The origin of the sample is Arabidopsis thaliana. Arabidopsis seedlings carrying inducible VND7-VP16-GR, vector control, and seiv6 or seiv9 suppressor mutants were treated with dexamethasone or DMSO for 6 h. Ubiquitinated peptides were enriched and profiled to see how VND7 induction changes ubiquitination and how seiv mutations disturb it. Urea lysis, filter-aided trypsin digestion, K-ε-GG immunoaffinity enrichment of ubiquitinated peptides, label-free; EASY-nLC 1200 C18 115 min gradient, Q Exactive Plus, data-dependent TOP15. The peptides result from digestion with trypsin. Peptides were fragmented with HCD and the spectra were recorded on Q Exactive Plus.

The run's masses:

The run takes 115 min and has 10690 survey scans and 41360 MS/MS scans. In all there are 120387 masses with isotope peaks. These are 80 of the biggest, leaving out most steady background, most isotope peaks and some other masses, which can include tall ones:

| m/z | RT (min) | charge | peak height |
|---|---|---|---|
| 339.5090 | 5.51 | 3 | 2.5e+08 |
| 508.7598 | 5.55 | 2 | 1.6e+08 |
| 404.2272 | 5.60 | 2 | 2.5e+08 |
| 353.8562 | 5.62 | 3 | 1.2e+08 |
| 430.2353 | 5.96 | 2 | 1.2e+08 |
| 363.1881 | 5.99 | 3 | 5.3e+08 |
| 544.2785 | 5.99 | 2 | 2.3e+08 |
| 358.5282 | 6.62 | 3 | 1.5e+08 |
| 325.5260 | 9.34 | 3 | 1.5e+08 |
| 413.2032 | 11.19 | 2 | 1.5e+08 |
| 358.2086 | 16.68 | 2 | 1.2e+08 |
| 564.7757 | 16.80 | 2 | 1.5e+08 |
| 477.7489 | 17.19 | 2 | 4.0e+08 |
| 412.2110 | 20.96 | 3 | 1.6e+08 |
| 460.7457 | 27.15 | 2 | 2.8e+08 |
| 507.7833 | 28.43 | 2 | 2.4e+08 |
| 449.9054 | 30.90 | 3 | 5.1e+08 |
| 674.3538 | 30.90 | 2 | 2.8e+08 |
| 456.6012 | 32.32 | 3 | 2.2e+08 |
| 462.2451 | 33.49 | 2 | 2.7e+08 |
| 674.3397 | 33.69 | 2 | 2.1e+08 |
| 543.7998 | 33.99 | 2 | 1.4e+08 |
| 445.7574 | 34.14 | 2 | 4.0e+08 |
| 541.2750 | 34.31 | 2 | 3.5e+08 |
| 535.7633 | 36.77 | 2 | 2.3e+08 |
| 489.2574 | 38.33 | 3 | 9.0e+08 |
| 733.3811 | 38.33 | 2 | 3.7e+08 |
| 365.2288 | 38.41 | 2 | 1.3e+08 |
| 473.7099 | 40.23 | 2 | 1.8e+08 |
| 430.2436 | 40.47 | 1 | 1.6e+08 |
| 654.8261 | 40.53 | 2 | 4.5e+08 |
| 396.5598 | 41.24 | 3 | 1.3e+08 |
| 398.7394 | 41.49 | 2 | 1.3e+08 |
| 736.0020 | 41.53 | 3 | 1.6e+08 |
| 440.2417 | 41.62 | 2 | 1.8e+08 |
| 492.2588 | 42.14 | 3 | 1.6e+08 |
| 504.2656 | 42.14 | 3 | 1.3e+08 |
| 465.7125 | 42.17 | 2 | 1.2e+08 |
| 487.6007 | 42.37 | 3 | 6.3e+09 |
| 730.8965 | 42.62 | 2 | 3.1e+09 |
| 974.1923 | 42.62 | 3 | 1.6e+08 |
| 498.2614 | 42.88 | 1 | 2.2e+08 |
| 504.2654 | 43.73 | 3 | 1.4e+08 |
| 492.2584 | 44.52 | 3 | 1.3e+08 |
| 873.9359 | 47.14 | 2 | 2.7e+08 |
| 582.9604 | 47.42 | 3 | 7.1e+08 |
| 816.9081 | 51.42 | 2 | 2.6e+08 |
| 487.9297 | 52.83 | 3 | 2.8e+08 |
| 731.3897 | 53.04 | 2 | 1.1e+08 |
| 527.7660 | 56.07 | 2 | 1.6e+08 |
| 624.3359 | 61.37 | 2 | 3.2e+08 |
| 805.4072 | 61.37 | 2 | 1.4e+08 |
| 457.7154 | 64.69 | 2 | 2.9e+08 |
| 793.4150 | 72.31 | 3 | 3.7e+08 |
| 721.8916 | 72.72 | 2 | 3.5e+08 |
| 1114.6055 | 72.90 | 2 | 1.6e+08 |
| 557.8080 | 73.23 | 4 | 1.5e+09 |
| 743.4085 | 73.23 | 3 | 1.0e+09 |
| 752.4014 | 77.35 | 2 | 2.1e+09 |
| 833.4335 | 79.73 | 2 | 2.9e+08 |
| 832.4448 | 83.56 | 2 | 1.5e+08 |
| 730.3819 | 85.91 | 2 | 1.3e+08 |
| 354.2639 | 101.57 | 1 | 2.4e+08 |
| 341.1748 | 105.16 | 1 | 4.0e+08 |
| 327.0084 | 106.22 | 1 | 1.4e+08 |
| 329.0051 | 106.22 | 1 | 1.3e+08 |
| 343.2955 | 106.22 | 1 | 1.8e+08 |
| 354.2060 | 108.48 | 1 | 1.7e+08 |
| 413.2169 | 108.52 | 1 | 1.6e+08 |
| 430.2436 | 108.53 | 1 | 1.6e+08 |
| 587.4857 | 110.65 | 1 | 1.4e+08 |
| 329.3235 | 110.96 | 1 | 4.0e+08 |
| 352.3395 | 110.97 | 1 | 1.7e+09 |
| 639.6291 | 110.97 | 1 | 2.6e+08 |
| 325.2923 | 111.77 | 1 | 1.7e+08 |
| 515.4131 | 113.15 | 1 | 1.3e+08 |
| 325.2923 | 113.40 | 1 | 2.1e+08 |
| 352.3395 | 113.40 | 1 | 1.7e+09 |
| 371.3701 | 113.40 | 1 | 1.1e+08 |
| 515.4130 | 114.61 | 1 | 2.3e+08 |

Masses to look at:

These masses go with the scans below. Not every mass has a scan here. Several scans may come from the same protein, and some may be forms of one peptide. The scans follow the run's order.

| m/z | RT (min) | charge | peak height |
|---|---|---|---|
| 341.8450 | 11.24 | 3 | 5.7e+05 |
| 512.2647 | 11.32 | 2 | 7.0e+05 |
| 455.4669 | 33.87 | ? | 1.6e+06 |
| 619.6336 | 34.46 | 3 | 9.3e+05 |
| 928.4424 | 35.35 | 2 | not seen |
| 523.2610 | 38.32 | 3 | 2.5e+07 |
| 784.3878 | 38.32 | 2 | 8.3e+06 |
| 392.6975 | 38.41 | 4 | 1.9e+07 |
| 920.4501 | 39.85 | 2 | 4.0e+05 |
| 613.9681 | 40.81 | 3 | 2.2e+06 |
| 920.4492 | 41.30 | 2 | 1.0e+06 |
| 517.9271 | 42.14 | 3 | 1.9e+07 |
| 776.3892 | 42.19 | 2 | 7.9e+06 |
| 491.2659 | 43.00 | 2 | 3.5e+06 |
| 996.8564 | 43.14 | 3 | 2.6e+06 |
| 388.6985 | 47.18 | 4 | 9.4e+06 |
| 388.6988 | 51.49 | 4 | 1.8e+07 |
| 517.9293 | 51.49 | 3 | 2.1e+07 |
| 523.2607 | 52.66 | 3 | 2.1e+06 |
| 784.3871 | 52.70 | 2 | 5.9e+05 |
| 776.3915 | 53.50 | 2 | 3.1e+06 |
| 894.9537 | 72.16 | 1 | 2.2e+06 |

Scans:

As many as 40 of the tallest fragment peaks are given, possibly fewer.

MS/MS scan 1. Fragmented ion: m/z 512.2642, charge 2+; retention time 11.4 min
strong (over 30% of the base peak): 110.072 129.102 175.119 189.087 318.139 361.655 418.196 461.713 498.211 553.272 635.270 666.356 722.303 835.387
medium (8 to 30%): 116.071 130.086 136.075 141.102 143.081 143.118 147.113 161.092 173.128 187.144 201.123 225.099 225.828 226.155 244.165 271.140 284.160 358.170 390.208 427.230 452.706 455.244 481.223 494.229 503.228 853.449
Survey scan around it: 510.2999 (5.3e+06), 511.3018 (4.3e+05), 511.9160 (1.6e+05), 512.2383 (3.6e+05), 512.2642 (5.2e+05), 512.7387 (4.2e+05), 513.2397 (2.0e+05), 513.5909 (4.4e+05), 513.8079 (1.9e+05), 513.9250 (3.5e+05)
Ion assignments: y1 at 175.12; y3 at 390.21; y4 at 553.27; y5 at 666.36; b2 at 358.17; Imm-Y at 136.08
Proposed peptide: DK(+114.04)LYNTR (98%)

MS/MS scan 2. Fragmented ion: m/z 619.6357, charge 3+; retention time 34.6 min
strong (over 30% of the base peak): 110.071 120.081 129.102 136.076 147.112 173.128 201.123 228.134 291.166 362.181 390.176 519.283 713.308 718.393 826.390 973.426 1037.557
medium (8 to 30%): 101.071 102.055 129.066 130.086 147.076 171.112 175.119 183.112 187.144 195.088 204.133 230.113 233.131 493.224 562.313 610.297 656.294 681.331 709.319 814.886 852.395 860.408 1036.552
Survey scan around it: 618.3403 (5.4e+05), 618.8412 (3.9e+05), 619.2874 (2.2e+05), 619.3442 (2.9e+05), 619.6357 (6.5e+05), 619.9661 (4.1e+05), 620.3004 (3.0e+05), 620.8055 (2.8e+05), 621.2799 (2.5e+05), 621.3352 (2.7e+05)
Ion assignments: y1 at 147.11; y2 at 204.13; y3 at 291.17; y5 at 493.22; y7 at 713.31; y8 at 826.39; y9 at 973.43; y14++ at 814.89; b2 at 228.13; y1-H2O at 129.10; y1-NH3 at 130.09; y4-NH3++ at 195.09; Imm-Q at 101.07; Imm-E at 102.06; Imm-Y at 136.08
Proposed peptide: INGK(+114.04)QEVM(+15.99)IGYSDSGK at M+1 (99%)

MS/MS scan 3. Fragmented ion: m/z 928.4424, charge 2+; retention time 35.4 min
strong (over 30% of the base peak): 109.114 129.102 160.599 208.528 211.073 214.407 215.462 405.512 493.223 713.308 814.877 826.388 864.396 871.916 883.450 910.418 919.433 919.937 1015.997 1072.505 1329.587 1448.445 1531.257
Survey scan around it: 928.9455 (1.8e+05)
Ion assignments: y5 at 493.22; y7 at 713.31; y8 at 826.39; y10 at 1072.51; y12 at 1329.59; y14++ at 814.88; y15++ at 871.92; b7 at 883.45; y1-H2O at 129.10; p-H2O++ at 919.43; p-NH3++ at 919.94
Proposed peptide: INGK(+114.04)QEVM(+15.99)IGYSDSGK (99%)

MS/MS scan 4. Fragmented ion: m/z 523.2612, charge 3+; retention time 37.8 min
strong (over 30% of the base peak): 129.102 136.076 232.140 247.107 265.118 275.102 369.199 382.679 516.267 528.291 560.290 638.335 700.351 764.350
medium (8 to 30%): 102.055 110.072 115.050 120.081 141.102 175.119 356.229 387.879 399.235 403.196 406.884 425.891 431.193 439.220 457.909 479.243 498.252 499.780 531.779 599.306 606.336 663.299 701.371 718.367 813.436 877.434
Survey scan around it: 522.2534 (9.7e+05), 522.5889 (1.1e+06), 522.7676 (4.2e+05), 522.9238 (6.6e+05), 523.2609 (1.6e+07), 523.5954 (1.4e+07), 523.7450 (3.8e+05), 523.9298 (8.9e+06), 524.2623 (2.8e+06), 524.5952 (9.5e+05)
Ion assignments: y1 at 175.12; y2 at 232.14; y3 at 369.20; y4 at 516.27; y5 at 663.30; y6 at 764.35; y6++ at 382.68; y7 at 877.43; y7++ at 439.22; y8++ at 560.29; y9+++ at 406.88; y10++ at 638.34; y10+++ at 425.89; y5-CH4SO at 599.31; y6-CH4SO at 700.35; y7-CH4SO at 813.44; y8-CH4SO++ at 528.29; y10-CH4SO++ at 606.34; b2-H2O at 275.10; b4-H2O at 431.19; a1 at 102.06; a2 at 265.12; internal K(+114.04)L at 356.23; internal GVK(+114.04) at 399.24; Imm-H at 110.07; Imm-F at 120.08; Imm-Y at 136.08
Proposed peptide: EYGVK(+114.04)LTM(+15.99)FHGR (99%)

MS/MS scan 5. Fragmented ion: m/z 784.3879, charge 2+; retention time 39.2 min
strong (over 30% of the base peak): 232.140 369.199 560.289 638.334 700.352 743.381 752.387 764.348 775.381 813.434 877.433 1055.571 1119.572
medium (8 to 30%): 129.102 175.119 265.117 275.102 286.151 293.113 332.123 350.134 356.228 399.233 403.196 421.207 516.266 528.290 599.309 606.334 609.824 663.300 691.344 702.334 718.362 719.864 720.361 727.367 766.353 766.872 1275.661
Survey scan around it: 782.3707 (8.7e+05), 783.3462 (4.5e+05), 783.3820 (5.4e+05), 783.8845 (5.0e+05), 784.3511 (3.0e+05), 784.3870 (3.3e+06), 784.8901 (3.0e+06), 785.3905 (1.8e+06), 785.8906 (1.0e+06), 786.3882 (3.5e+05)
The same neutral mass as scan 4, in a different charge state. The peaks in common include scan 4's y2, y3, y4, y5, y6, y7, y8++ and y10++.
Ion assignments: y1 at 175.12; y2 at 232.14; y3 at 369.20; y4 at 516.27; y5 at 663.30; y6 at 764.35; y7 at 877.43; y8 at 1119.57; y8++ at 560.29; y9++ at 609.82; y10 at 1275.66; y10++ at 638.33; y11++ at 719.86; b2 at 293.11; b3 at 350.13; b5 at 691.34; y6-CH4SO at 700.35; y7-CH4SO at 813.43; y8-CH4SO at 1055.57; y8-CH4SO++ at 528.29; y10-CH4SO++ at 606.33; b2-H2O at 275.10; b3-H2O at 332.12; a2 at 265.12; p-CH4SO++ at 752.39; p-H2O++ at 775.38; internal K(+114.04)L at 356.23; internal GVK(+114.04) at 399.23; y11++ isotope at 720.36
Proposed peptide: EYGVK(+114.04)LTM(+15.99)FHGR (99%)

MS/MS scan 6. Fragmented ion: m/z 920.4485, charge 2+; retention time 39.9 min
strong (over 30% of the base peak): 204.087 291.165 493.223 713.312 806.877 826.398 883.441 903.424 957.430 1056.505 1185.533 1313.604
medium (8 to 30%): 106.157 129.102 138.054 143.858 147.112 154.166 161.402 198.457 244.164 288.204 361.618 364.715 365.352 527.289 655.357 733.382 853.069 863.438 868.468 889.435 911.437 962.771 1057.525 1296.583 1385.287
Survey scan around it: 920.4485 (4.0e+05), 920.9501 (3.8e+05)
Compared with scan 3, the neutral mass is about 15.99 Da lighter. The peaks in common include that scan's y5, y7 and y8. Moved by the same mass, divided by the ion's charge: scan 3's y10 to 1056.51, y12 to 1313.60, y14++ to 806.88.
Ion assignments: y1 at 147.11; y3 at 291.17; y5 at 493.22; y7 at 713.31; y8 at 826.40; y9 at 957.43; y10 at 1056.51; y11 at 1185.53; y12 at 1313.60; y14++ at 806.88; b4 at 527.29; b5 at 655.36; y1-H2O at 129.10; y12-NH3 at 1296.58; p-H2O++ at 911.44
Proposed peptide: INGK(+114.04)QEVMIGYSDSGK (99%)

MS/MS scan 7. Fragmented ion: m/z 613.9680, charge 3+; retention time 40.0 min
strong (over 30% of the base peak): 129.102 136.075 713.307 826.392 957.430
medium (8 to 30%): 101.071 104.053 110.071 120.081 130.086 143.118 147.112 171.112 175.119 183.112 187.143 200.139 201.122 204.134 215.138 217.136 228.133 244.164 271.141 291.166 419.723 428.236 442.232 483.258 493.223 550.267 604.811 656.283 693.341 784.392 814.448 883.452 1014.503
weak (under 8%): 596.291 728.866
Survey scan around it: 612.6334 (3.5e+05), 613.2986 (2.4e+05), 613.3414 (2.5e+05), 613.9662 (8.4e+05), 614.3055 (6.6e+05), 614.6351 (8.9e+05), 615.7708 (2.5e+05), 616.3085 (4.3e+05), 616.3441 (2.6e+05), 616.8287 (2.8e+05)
Same neutral mass as scan 6, at another charge and at about the same time. Shared peaks include scan 6's y1, y3, y5, y7, y8 and y9.
Ion assignments: y1 at 147.11; y2 at 204.13; y3 at 291.17; y5 at 493.22; y6 at 656.28; y7 at 713.31; y8 at 826.39; y9 at 957.43; b2 at 228.13; b6 at 784.39; b7 at 883.45; b7++ at 442.23; b8 at 1014.50; y1-H2O at 129.10; y1-NH3 at 130.09; a2 at 200.14; internal IG-CO at 143.12; internal IG at 171.11; Imm-Q at 101.07; Imm-M at 104.05; Imm-Y at 136.08
Proposed peptide: INGK(+114.04)QEVMIGYSDSGK (99%)

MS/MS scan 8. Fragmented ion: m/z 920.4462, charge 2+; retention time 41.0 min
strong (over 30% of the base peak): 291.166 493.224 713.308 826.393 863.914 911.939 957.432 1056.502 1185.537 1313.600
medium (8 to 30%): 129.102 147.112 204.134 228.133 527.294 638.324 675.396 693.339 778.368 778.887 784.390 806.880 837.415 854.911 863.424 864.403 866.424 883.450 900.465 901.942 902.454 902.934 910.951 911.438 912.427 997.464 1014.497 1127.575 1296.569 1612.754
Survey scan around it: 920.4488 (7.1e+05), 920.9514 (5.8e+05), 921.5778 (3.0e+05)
The same neutral mass as scan 7, at another charge. The peaks in common include scan 7's b8, y1, y2, y3, y5, y7, y8 and y9.
Ion assignments: y1 at 147.11; y2 at 204.13; y3 at 291.17; y5 at 493.22; y7 at 713.31; y8 at 826.39; y9 at 957.43; y10 at 1056.50; y11 at 1185.54; y12 at 1313.60; y13++ at 778.37; y14 at 1612.75; y14++ at 806.88; y15++ at 863.91; b2 at 228.13; b4 at 527.29; b6 at 784.39; b7 at 883.45; b8 at 1014.50; b9 at 1127.58; y1-H2O at 129.10; y12-NH3 at 1296.57; y15-H2O++ at 854.91; b5-NH3 at 638.32; b7-NH3 at 866.42; b8-NH3 at 997.46; p-H2O++ at 911.44; p-NH3++ at 911.94
Proposed peptide: INGK(+114.04)QEVMIGYSDSGK (99%)

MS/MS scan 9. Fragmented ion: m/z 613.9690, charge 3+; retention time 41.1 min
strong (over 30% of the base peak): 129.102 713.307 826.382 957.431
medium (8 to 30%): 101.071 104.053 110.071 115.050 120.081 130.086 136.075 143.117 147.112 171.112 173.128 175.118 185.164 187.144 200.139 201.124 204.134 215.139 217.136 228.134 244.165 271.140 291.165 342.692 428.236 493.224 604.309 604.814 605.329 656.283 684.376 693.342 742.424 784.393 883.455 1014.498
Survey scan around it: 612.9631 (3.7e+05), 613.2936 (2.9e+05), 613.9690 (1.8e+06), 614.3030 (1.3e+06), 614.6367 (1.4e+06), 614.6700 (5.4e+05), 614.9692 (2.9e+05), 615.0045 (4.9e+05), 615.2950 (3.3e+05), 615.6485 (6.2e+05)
Same neutral mass as scan 6, at another charge. Recurring here: scan 6's y1, y3, y5, y7 and y9.
Ion assignments: y1 at 147.11; y2 at 204.13; y3 at 291.17; y5 at 493.22; y6 at 656.28; y7 at 713.31; y9 at 957.43; b2 at 228.13; b6 at 784.39; b7 at 883.46; b8 at 1014.50; y1-H2O at 129.10; y1-NH3 at 130.09; a2 at 200.14; internal IG-CO at 143.12; internal IG at 171.11; Imm-Q at 101.07; Imm-M at 104.05; Imm-Y at 136.08
Proposed peptide: INGK(+114.04)QEVMIGYSDSGK (99%)

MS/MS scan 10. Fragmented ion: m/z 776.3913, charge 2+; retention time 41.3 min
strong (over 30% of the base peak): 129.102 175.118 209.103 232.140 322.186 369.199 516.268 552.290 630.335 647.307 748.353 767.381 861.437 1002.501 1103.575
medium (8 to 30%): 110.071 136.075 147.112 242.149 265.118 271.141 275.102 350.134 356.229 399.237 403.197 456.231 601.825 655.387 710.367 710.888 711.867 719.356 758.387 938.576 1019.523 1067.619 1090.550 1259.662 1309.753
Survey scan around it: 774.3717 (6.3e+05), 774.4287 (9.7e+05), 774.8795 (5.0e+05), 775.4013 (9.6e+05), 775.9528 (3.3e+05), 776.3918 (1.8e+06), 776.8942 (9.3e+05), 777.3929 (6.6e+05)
Compared with scan 5, this peptide measures about 15.99 Da lighter. Shared peaks include scan 5's b3, y1, y2, y3 and y4. Shifted by that mass, divided by the ion's charge: scan 5's y5 to 647.31, y6 to 748.35, y7 to 861.44, y8 to 1103.58, y8++ to 552.29.
Ion assignments: y1 at 175.12; y2 at 232.14; y3 at 369.20; y4 at 516.27; y5 at 647.31; y6 at 748.35; y7 at 861.44; y8 at 1103.58; y8++ at 552.29; y9++ at 601.83; y10 at 1259.66; y10++ at 630.34; y11++ at 711.87; b3 at 350.13; b2-H2O at 275.10; a2 at 265.12; p-H2O++ at 767.38; internal K(+114.04)L at 356.23; Imm-H at 110.07; Imm-Y at 136.08
Proposed peptide: EYGVK(+114.04)LTMFHGR (99%)

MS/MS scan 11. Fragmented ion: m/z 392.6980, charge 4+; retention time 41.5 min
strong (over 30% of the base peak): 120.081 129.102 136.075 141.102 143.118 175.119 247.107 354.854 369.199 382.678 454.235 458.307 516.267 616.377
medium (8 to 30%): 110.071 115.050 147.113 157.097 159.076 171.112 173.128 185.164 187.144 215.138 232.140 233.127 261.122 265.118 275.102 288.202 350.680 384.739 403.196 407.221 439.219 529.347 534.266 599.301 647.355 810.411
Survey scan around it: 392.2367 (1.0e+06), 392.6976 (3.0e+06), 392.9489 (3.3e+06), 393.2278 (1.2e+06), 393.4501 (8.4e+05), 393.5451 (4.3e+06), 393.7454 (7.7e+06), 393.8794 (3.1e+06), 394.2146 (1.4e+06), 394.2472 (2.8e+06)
Same neutral mass as scan 4, in a different charge state, but 4 min later. Shared peaks include scan 4's y1, y2, y3, y4, y6++ and y7++.
Ion assignments: y1 at 175.12; y2 at 232.14; y3 at 369.20; y4 at 516.27; y6++ at 382.68; y7++ at 439.22; y5-CH4SO at 599.30; y6-CH4SO++ at 350.68; y7-CH4SO++ at 407.22; b2-H2O at 275.10; a2 at 265.12; Imm-H at 110.07; Imm-F at 120.08; Imm-Y at 136.08
Proposed peptide: EYGVK(+114.04)LTM(+15.99)FHGR (99%)

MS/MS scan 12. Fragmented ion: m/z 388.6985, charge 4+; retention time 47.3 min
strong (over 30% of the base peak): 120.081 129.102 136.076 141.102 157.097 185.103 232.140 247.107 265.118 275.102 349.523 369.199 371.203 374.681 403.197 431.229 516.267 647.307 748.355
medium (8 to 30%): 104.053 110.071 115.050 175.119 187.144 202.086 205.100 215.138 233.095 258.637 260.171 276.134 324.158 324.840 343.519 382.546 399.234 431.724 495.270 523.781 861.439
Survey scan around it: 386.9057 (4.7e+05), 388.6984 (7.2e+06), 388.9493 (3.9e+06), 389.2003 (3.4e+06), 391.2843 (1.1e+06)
The same neutral mass as scan 10, at another charge, but 6 min later. The peaks in common include that scan's y1, y2, y3, y4, y5, y6 and y7.
Ion assignments: y1 at 175.12; y2 at 232.14; y3 at 369.20; y3++ at 185.10; y4 at 516.27; y4++ at 258.64; y5 at 647.31; y5++ at 324.16; y6 at 748.36; y6++ at 374.68; y7 at 861.44; b2-H2O at 275.10; a2 at 265.12; internal GV-CO at 129.10; internal GV at 157.10; internal LT-CO at 187.14; internal TM-CO at 205.10; internal LT at 215.14; internal TM at 233.10; internal GVK(+114.04) at 399.23; Imm-M at 104.05; Imm-H at 110.07; Imm-F at 120.08; Imm-Y at 136.08
Proposed peptide: EYGVK(+114.04)LTMFHGR (99%)

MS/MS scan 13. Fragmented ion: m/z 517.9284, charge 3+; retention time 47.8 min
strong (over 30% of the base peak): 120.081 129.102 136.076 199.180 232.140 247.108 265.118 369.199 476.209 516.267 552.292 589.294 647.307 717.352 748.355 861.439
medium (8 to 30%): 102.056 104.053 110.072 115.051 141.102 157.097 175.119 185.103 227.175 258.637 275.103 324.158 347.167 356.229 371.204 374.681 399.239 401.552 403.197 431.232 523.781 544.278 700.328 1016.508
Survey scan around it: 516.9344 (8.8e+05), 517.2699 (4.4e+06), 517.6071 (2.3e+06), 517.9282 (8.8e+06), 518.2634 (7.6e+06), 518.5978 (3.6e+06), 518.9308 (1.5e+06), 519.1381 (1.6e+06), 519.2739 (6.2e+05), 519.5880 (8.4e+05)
Same neutral mass as scan 12, at another charge. Recurring here: that scan's y3++, y4, y4++, y5, y5++, y6, y6++ and y7.
Ion assignments: y1 at 175.12; y2 at 232.14; y3 at 369.20; y3++ at 185.10; y4 at 516.27; y4++ at 258.64; y5 at 647.31; y5++ at 324.16; y6 at 748.36; y6++ at 374.68; y7 at 861.44; y8++ at 552.29; y9+++ at 401.55; b2-H2O at 275.10; a1 at 102.06; a2 at 265.12; internal GV-CO at 129.10; internal GV at 157.10; internal K(+114.04)L at 356.23; Imm-M at 104.05; Imm-H at 110.07; Imm-F at 120.08; Imm-Y at 136.08
Proposed peptide: EYGVK(+114.04)LTMFHGR (99%)

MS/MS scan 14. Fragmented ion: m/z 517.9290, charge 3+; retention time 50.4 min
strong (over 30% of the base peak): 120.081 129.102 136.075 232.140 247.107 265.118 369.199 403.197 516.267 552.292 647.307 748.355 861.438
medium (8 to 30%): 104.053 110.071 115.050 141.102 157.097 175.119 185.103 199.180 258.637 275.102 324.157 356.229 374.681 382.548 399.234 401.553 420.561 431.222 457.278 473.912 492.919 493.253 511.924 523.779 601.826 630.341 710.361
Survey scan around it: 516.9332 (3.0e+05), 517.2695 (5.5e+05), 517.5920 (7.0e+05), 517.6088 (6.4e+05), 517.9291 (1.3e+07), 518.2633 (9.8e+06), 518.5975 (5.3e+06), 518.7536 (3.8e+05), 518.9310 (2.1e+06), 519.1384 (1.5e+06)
The same neutral mass as scan 12, in a different charge state, but 3 min later. Shared peaks include scan 12's y3++, y4, y4++, y5, y5++, y6, y6++ and y7.
Ion assignments: y1 at 175.12; y2 at 232.14; y3 at 369.20; y3++ at 185.10; y4 at 516.27; y4++ at 258.64; y5 at 647.31; y5++ at 324.16; y6 at 748.36; y6++ at 374.68; y7 at 861.44; y7++ at 431.22; y8++ at 552.29; y9++ at 601.83; y9+++ at 401.55; y10++ at 630.34; y10+++ at 420.56; b2-H2O at 275.10; a2 at 265.12; p-H2O+++ at 511.92; internal GV-CO at 129.10; internal GV at 157.10; internal K(+114.04)L at 356.23; internal GVK(+114.04) at 399.23; internal K(+114.04)LT at 457.28; Imm-M at 104.05; Imm-H at 110.07; Imm-F at 120.08; Imm-Y at 136.08
Proposed peptide: EYGVK(+114.04)LTMFHGR (99%)

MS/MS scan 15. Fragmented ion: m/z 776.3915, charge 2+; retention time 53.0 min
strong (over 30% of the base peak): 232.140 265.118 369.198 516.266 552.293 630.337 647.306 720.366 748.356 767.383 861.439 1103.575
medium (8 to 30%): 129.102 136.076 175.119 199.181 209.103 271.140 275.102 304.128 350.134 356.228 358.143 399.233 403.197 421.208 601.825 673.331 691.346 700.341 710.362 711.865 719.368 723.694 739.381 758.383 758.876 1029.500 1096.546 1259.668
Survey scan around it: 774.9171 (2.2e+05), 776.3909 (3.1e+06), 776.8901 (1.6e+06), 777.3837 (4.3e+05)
Same precursor as scan 10, but 12 min later. The peaks in common include scan 10's y6, y7, y8, y8++, y9++, y10, y10++ and y11++.
Ion assignments: y1 at 175.12; y2 at 232.14; y3 at 369.20; y4 at 516.27; y5 at 647.31; y6 at 748.36; y7 at 861.44; y8 at 1103.58; y8++ at 552.29; y9++ at 601.83; y10 at 1259.67; y10++ at 630.34; y11++ at 711.87; b3 at 350.13; b5 at 691.35; b2-H2O at 275.10; b5-H2O at 673.33; a2 at 265.12; p-H2O++ at 767.38; internal K(+114.04)L at 356.23; internal GVK(+114.04) at 399.23; Imm-Y at 136.08
Proposed peptide: EYGVK(+114.04)LTMFHGR (99%)

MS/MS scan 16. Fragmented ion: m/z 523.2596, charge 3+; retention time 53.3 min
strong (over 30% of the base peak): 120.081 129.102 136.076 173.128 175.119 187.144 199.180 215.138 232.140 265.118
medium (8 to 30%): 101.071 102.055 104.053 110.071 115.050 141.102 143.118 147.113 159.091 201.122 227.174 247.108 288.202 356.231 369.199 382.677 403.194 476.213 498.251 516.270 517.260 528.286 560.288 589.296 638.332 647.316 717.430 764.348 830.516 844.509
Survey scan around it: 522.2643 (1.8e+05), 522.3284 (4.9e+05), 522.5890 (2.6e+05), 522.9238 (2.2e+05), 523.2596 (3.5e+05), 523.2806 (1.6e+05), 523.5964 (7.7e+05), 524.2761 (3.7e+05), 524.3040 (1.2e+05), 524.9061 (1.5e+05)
Same neutral mass as scan 5, at another charge, but 14 min later. The peaks in common include that scan's y1, y2, y3, y4, y6, y8++ and y10++.
Ion assignments: y1 at 175.12; y2 at 232.14; y3 at 369.20; y4 at 516.27; y6 at 764.35; y6++ at 382.68; y8++ at 560.29; y10++ at 638.33; y8-CH4SO++ at 528.29; a1 at 102.06; a2 at 265.12; p-H2O+++ at 517.26; internal LT-CO at 187.14; internal LT at 215.14; internal K(+114.04)L at 356.23; Imm-M at 104.05; Imm-H at 110.07; Imm-F at 120.08; Imm-Y at 136.08
Proposed peptide: EYGVK(+114.04)LTM(+15.99)FHGR (99%)

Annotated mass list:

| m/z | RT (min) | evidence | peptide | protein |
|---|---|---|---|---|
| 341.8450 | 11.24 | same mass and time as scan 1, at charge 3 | DK(+114.04)LYNTR | PPC2 |
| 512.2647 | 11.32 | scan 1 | DK(+114.04)LYNTR | PPC2 |
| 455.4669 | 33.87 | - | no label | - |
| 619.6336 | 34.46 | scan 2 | INGK(+114.04)QEVM(+15.99)IGYSDSGK at M+1 | PPC2 (or a close relative) |
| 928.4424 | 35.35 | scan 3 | INGK(+114.04)QEVM(+15.99)IGYSDSGK | PPC2 (or a close relative) |
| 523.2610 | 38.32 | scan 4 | EYGVK(+114.04)LTM(+15.99)FHGR | PPC2 (or a close relative) |
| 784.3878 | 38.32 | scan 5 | EYGVK(+114.04)LTM(+15.99)FHGR | PPC2 (or a close relative) |
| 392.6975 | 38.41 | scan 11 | EYGVK(+114.04)LTM(+15.99)FHGR | PPC2 (or a close relative) |
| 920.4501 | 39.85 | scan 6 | INGK(+114.04)QEVMIGYSDSGK | PPC2 (or a close relative) |
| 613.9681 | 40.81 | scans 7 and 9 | INGK(+114.04)QEVMIGYSDSGK | PPC2 (or a close relative) |
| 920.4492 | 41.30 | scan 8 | INGK(+114.04)QEVMIGYSDSGK | PPC2 (or a close relative) |
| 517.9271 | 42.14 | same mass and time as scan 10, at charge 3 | EYGVK(+114.04)LTMFHGR | PPC2 (or a close relative) |
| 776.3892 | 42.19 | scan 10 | EYGVK(+114.04)LTMFHGR | PPC2 (or a close relative) |
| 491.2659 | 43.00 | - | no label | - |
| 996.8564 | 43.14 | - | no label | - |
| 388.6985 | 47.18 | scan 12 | EYGVK(+114.04)LTMFHGR | PPC2 (or a close relative) |
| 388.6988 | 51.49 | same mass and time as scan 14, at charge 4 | EYGVK(+114.04)LTMFHGR | PPC2 (or a close relative) |
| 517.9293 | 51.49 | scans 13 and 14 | EYGVK(+114.04)LTMFHGR | PPC2 (or a close relative) |
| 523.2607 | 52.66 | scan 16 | EYGVK(+114.04)LTM(+15.99)FHGR | PPC2 (or a close relative) |
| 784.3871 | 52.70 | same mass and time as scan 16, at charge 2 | EYGVK(+114.04)LTM(+15.99)FHGR | PPC2 (or a close relative) |
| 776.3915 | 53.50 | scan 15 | EYGVK(+114.04)LTMFHGR | PPC2 (or a close relative) |
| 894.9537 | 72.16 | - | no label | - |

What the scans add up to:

- Scans 1, 2, 3, 4, 5, 6, 7, 8, 9, 10, 11, 12, 13, 14, 15 and 16: 3 peptides of Phosphoenolpyruvate carboxylase 2 (PPC2, Q5GM68). These scans cover residues 373-379, 584-599 and 623-634 of its 963 residues. 2 of the peptides could also come from a close relative.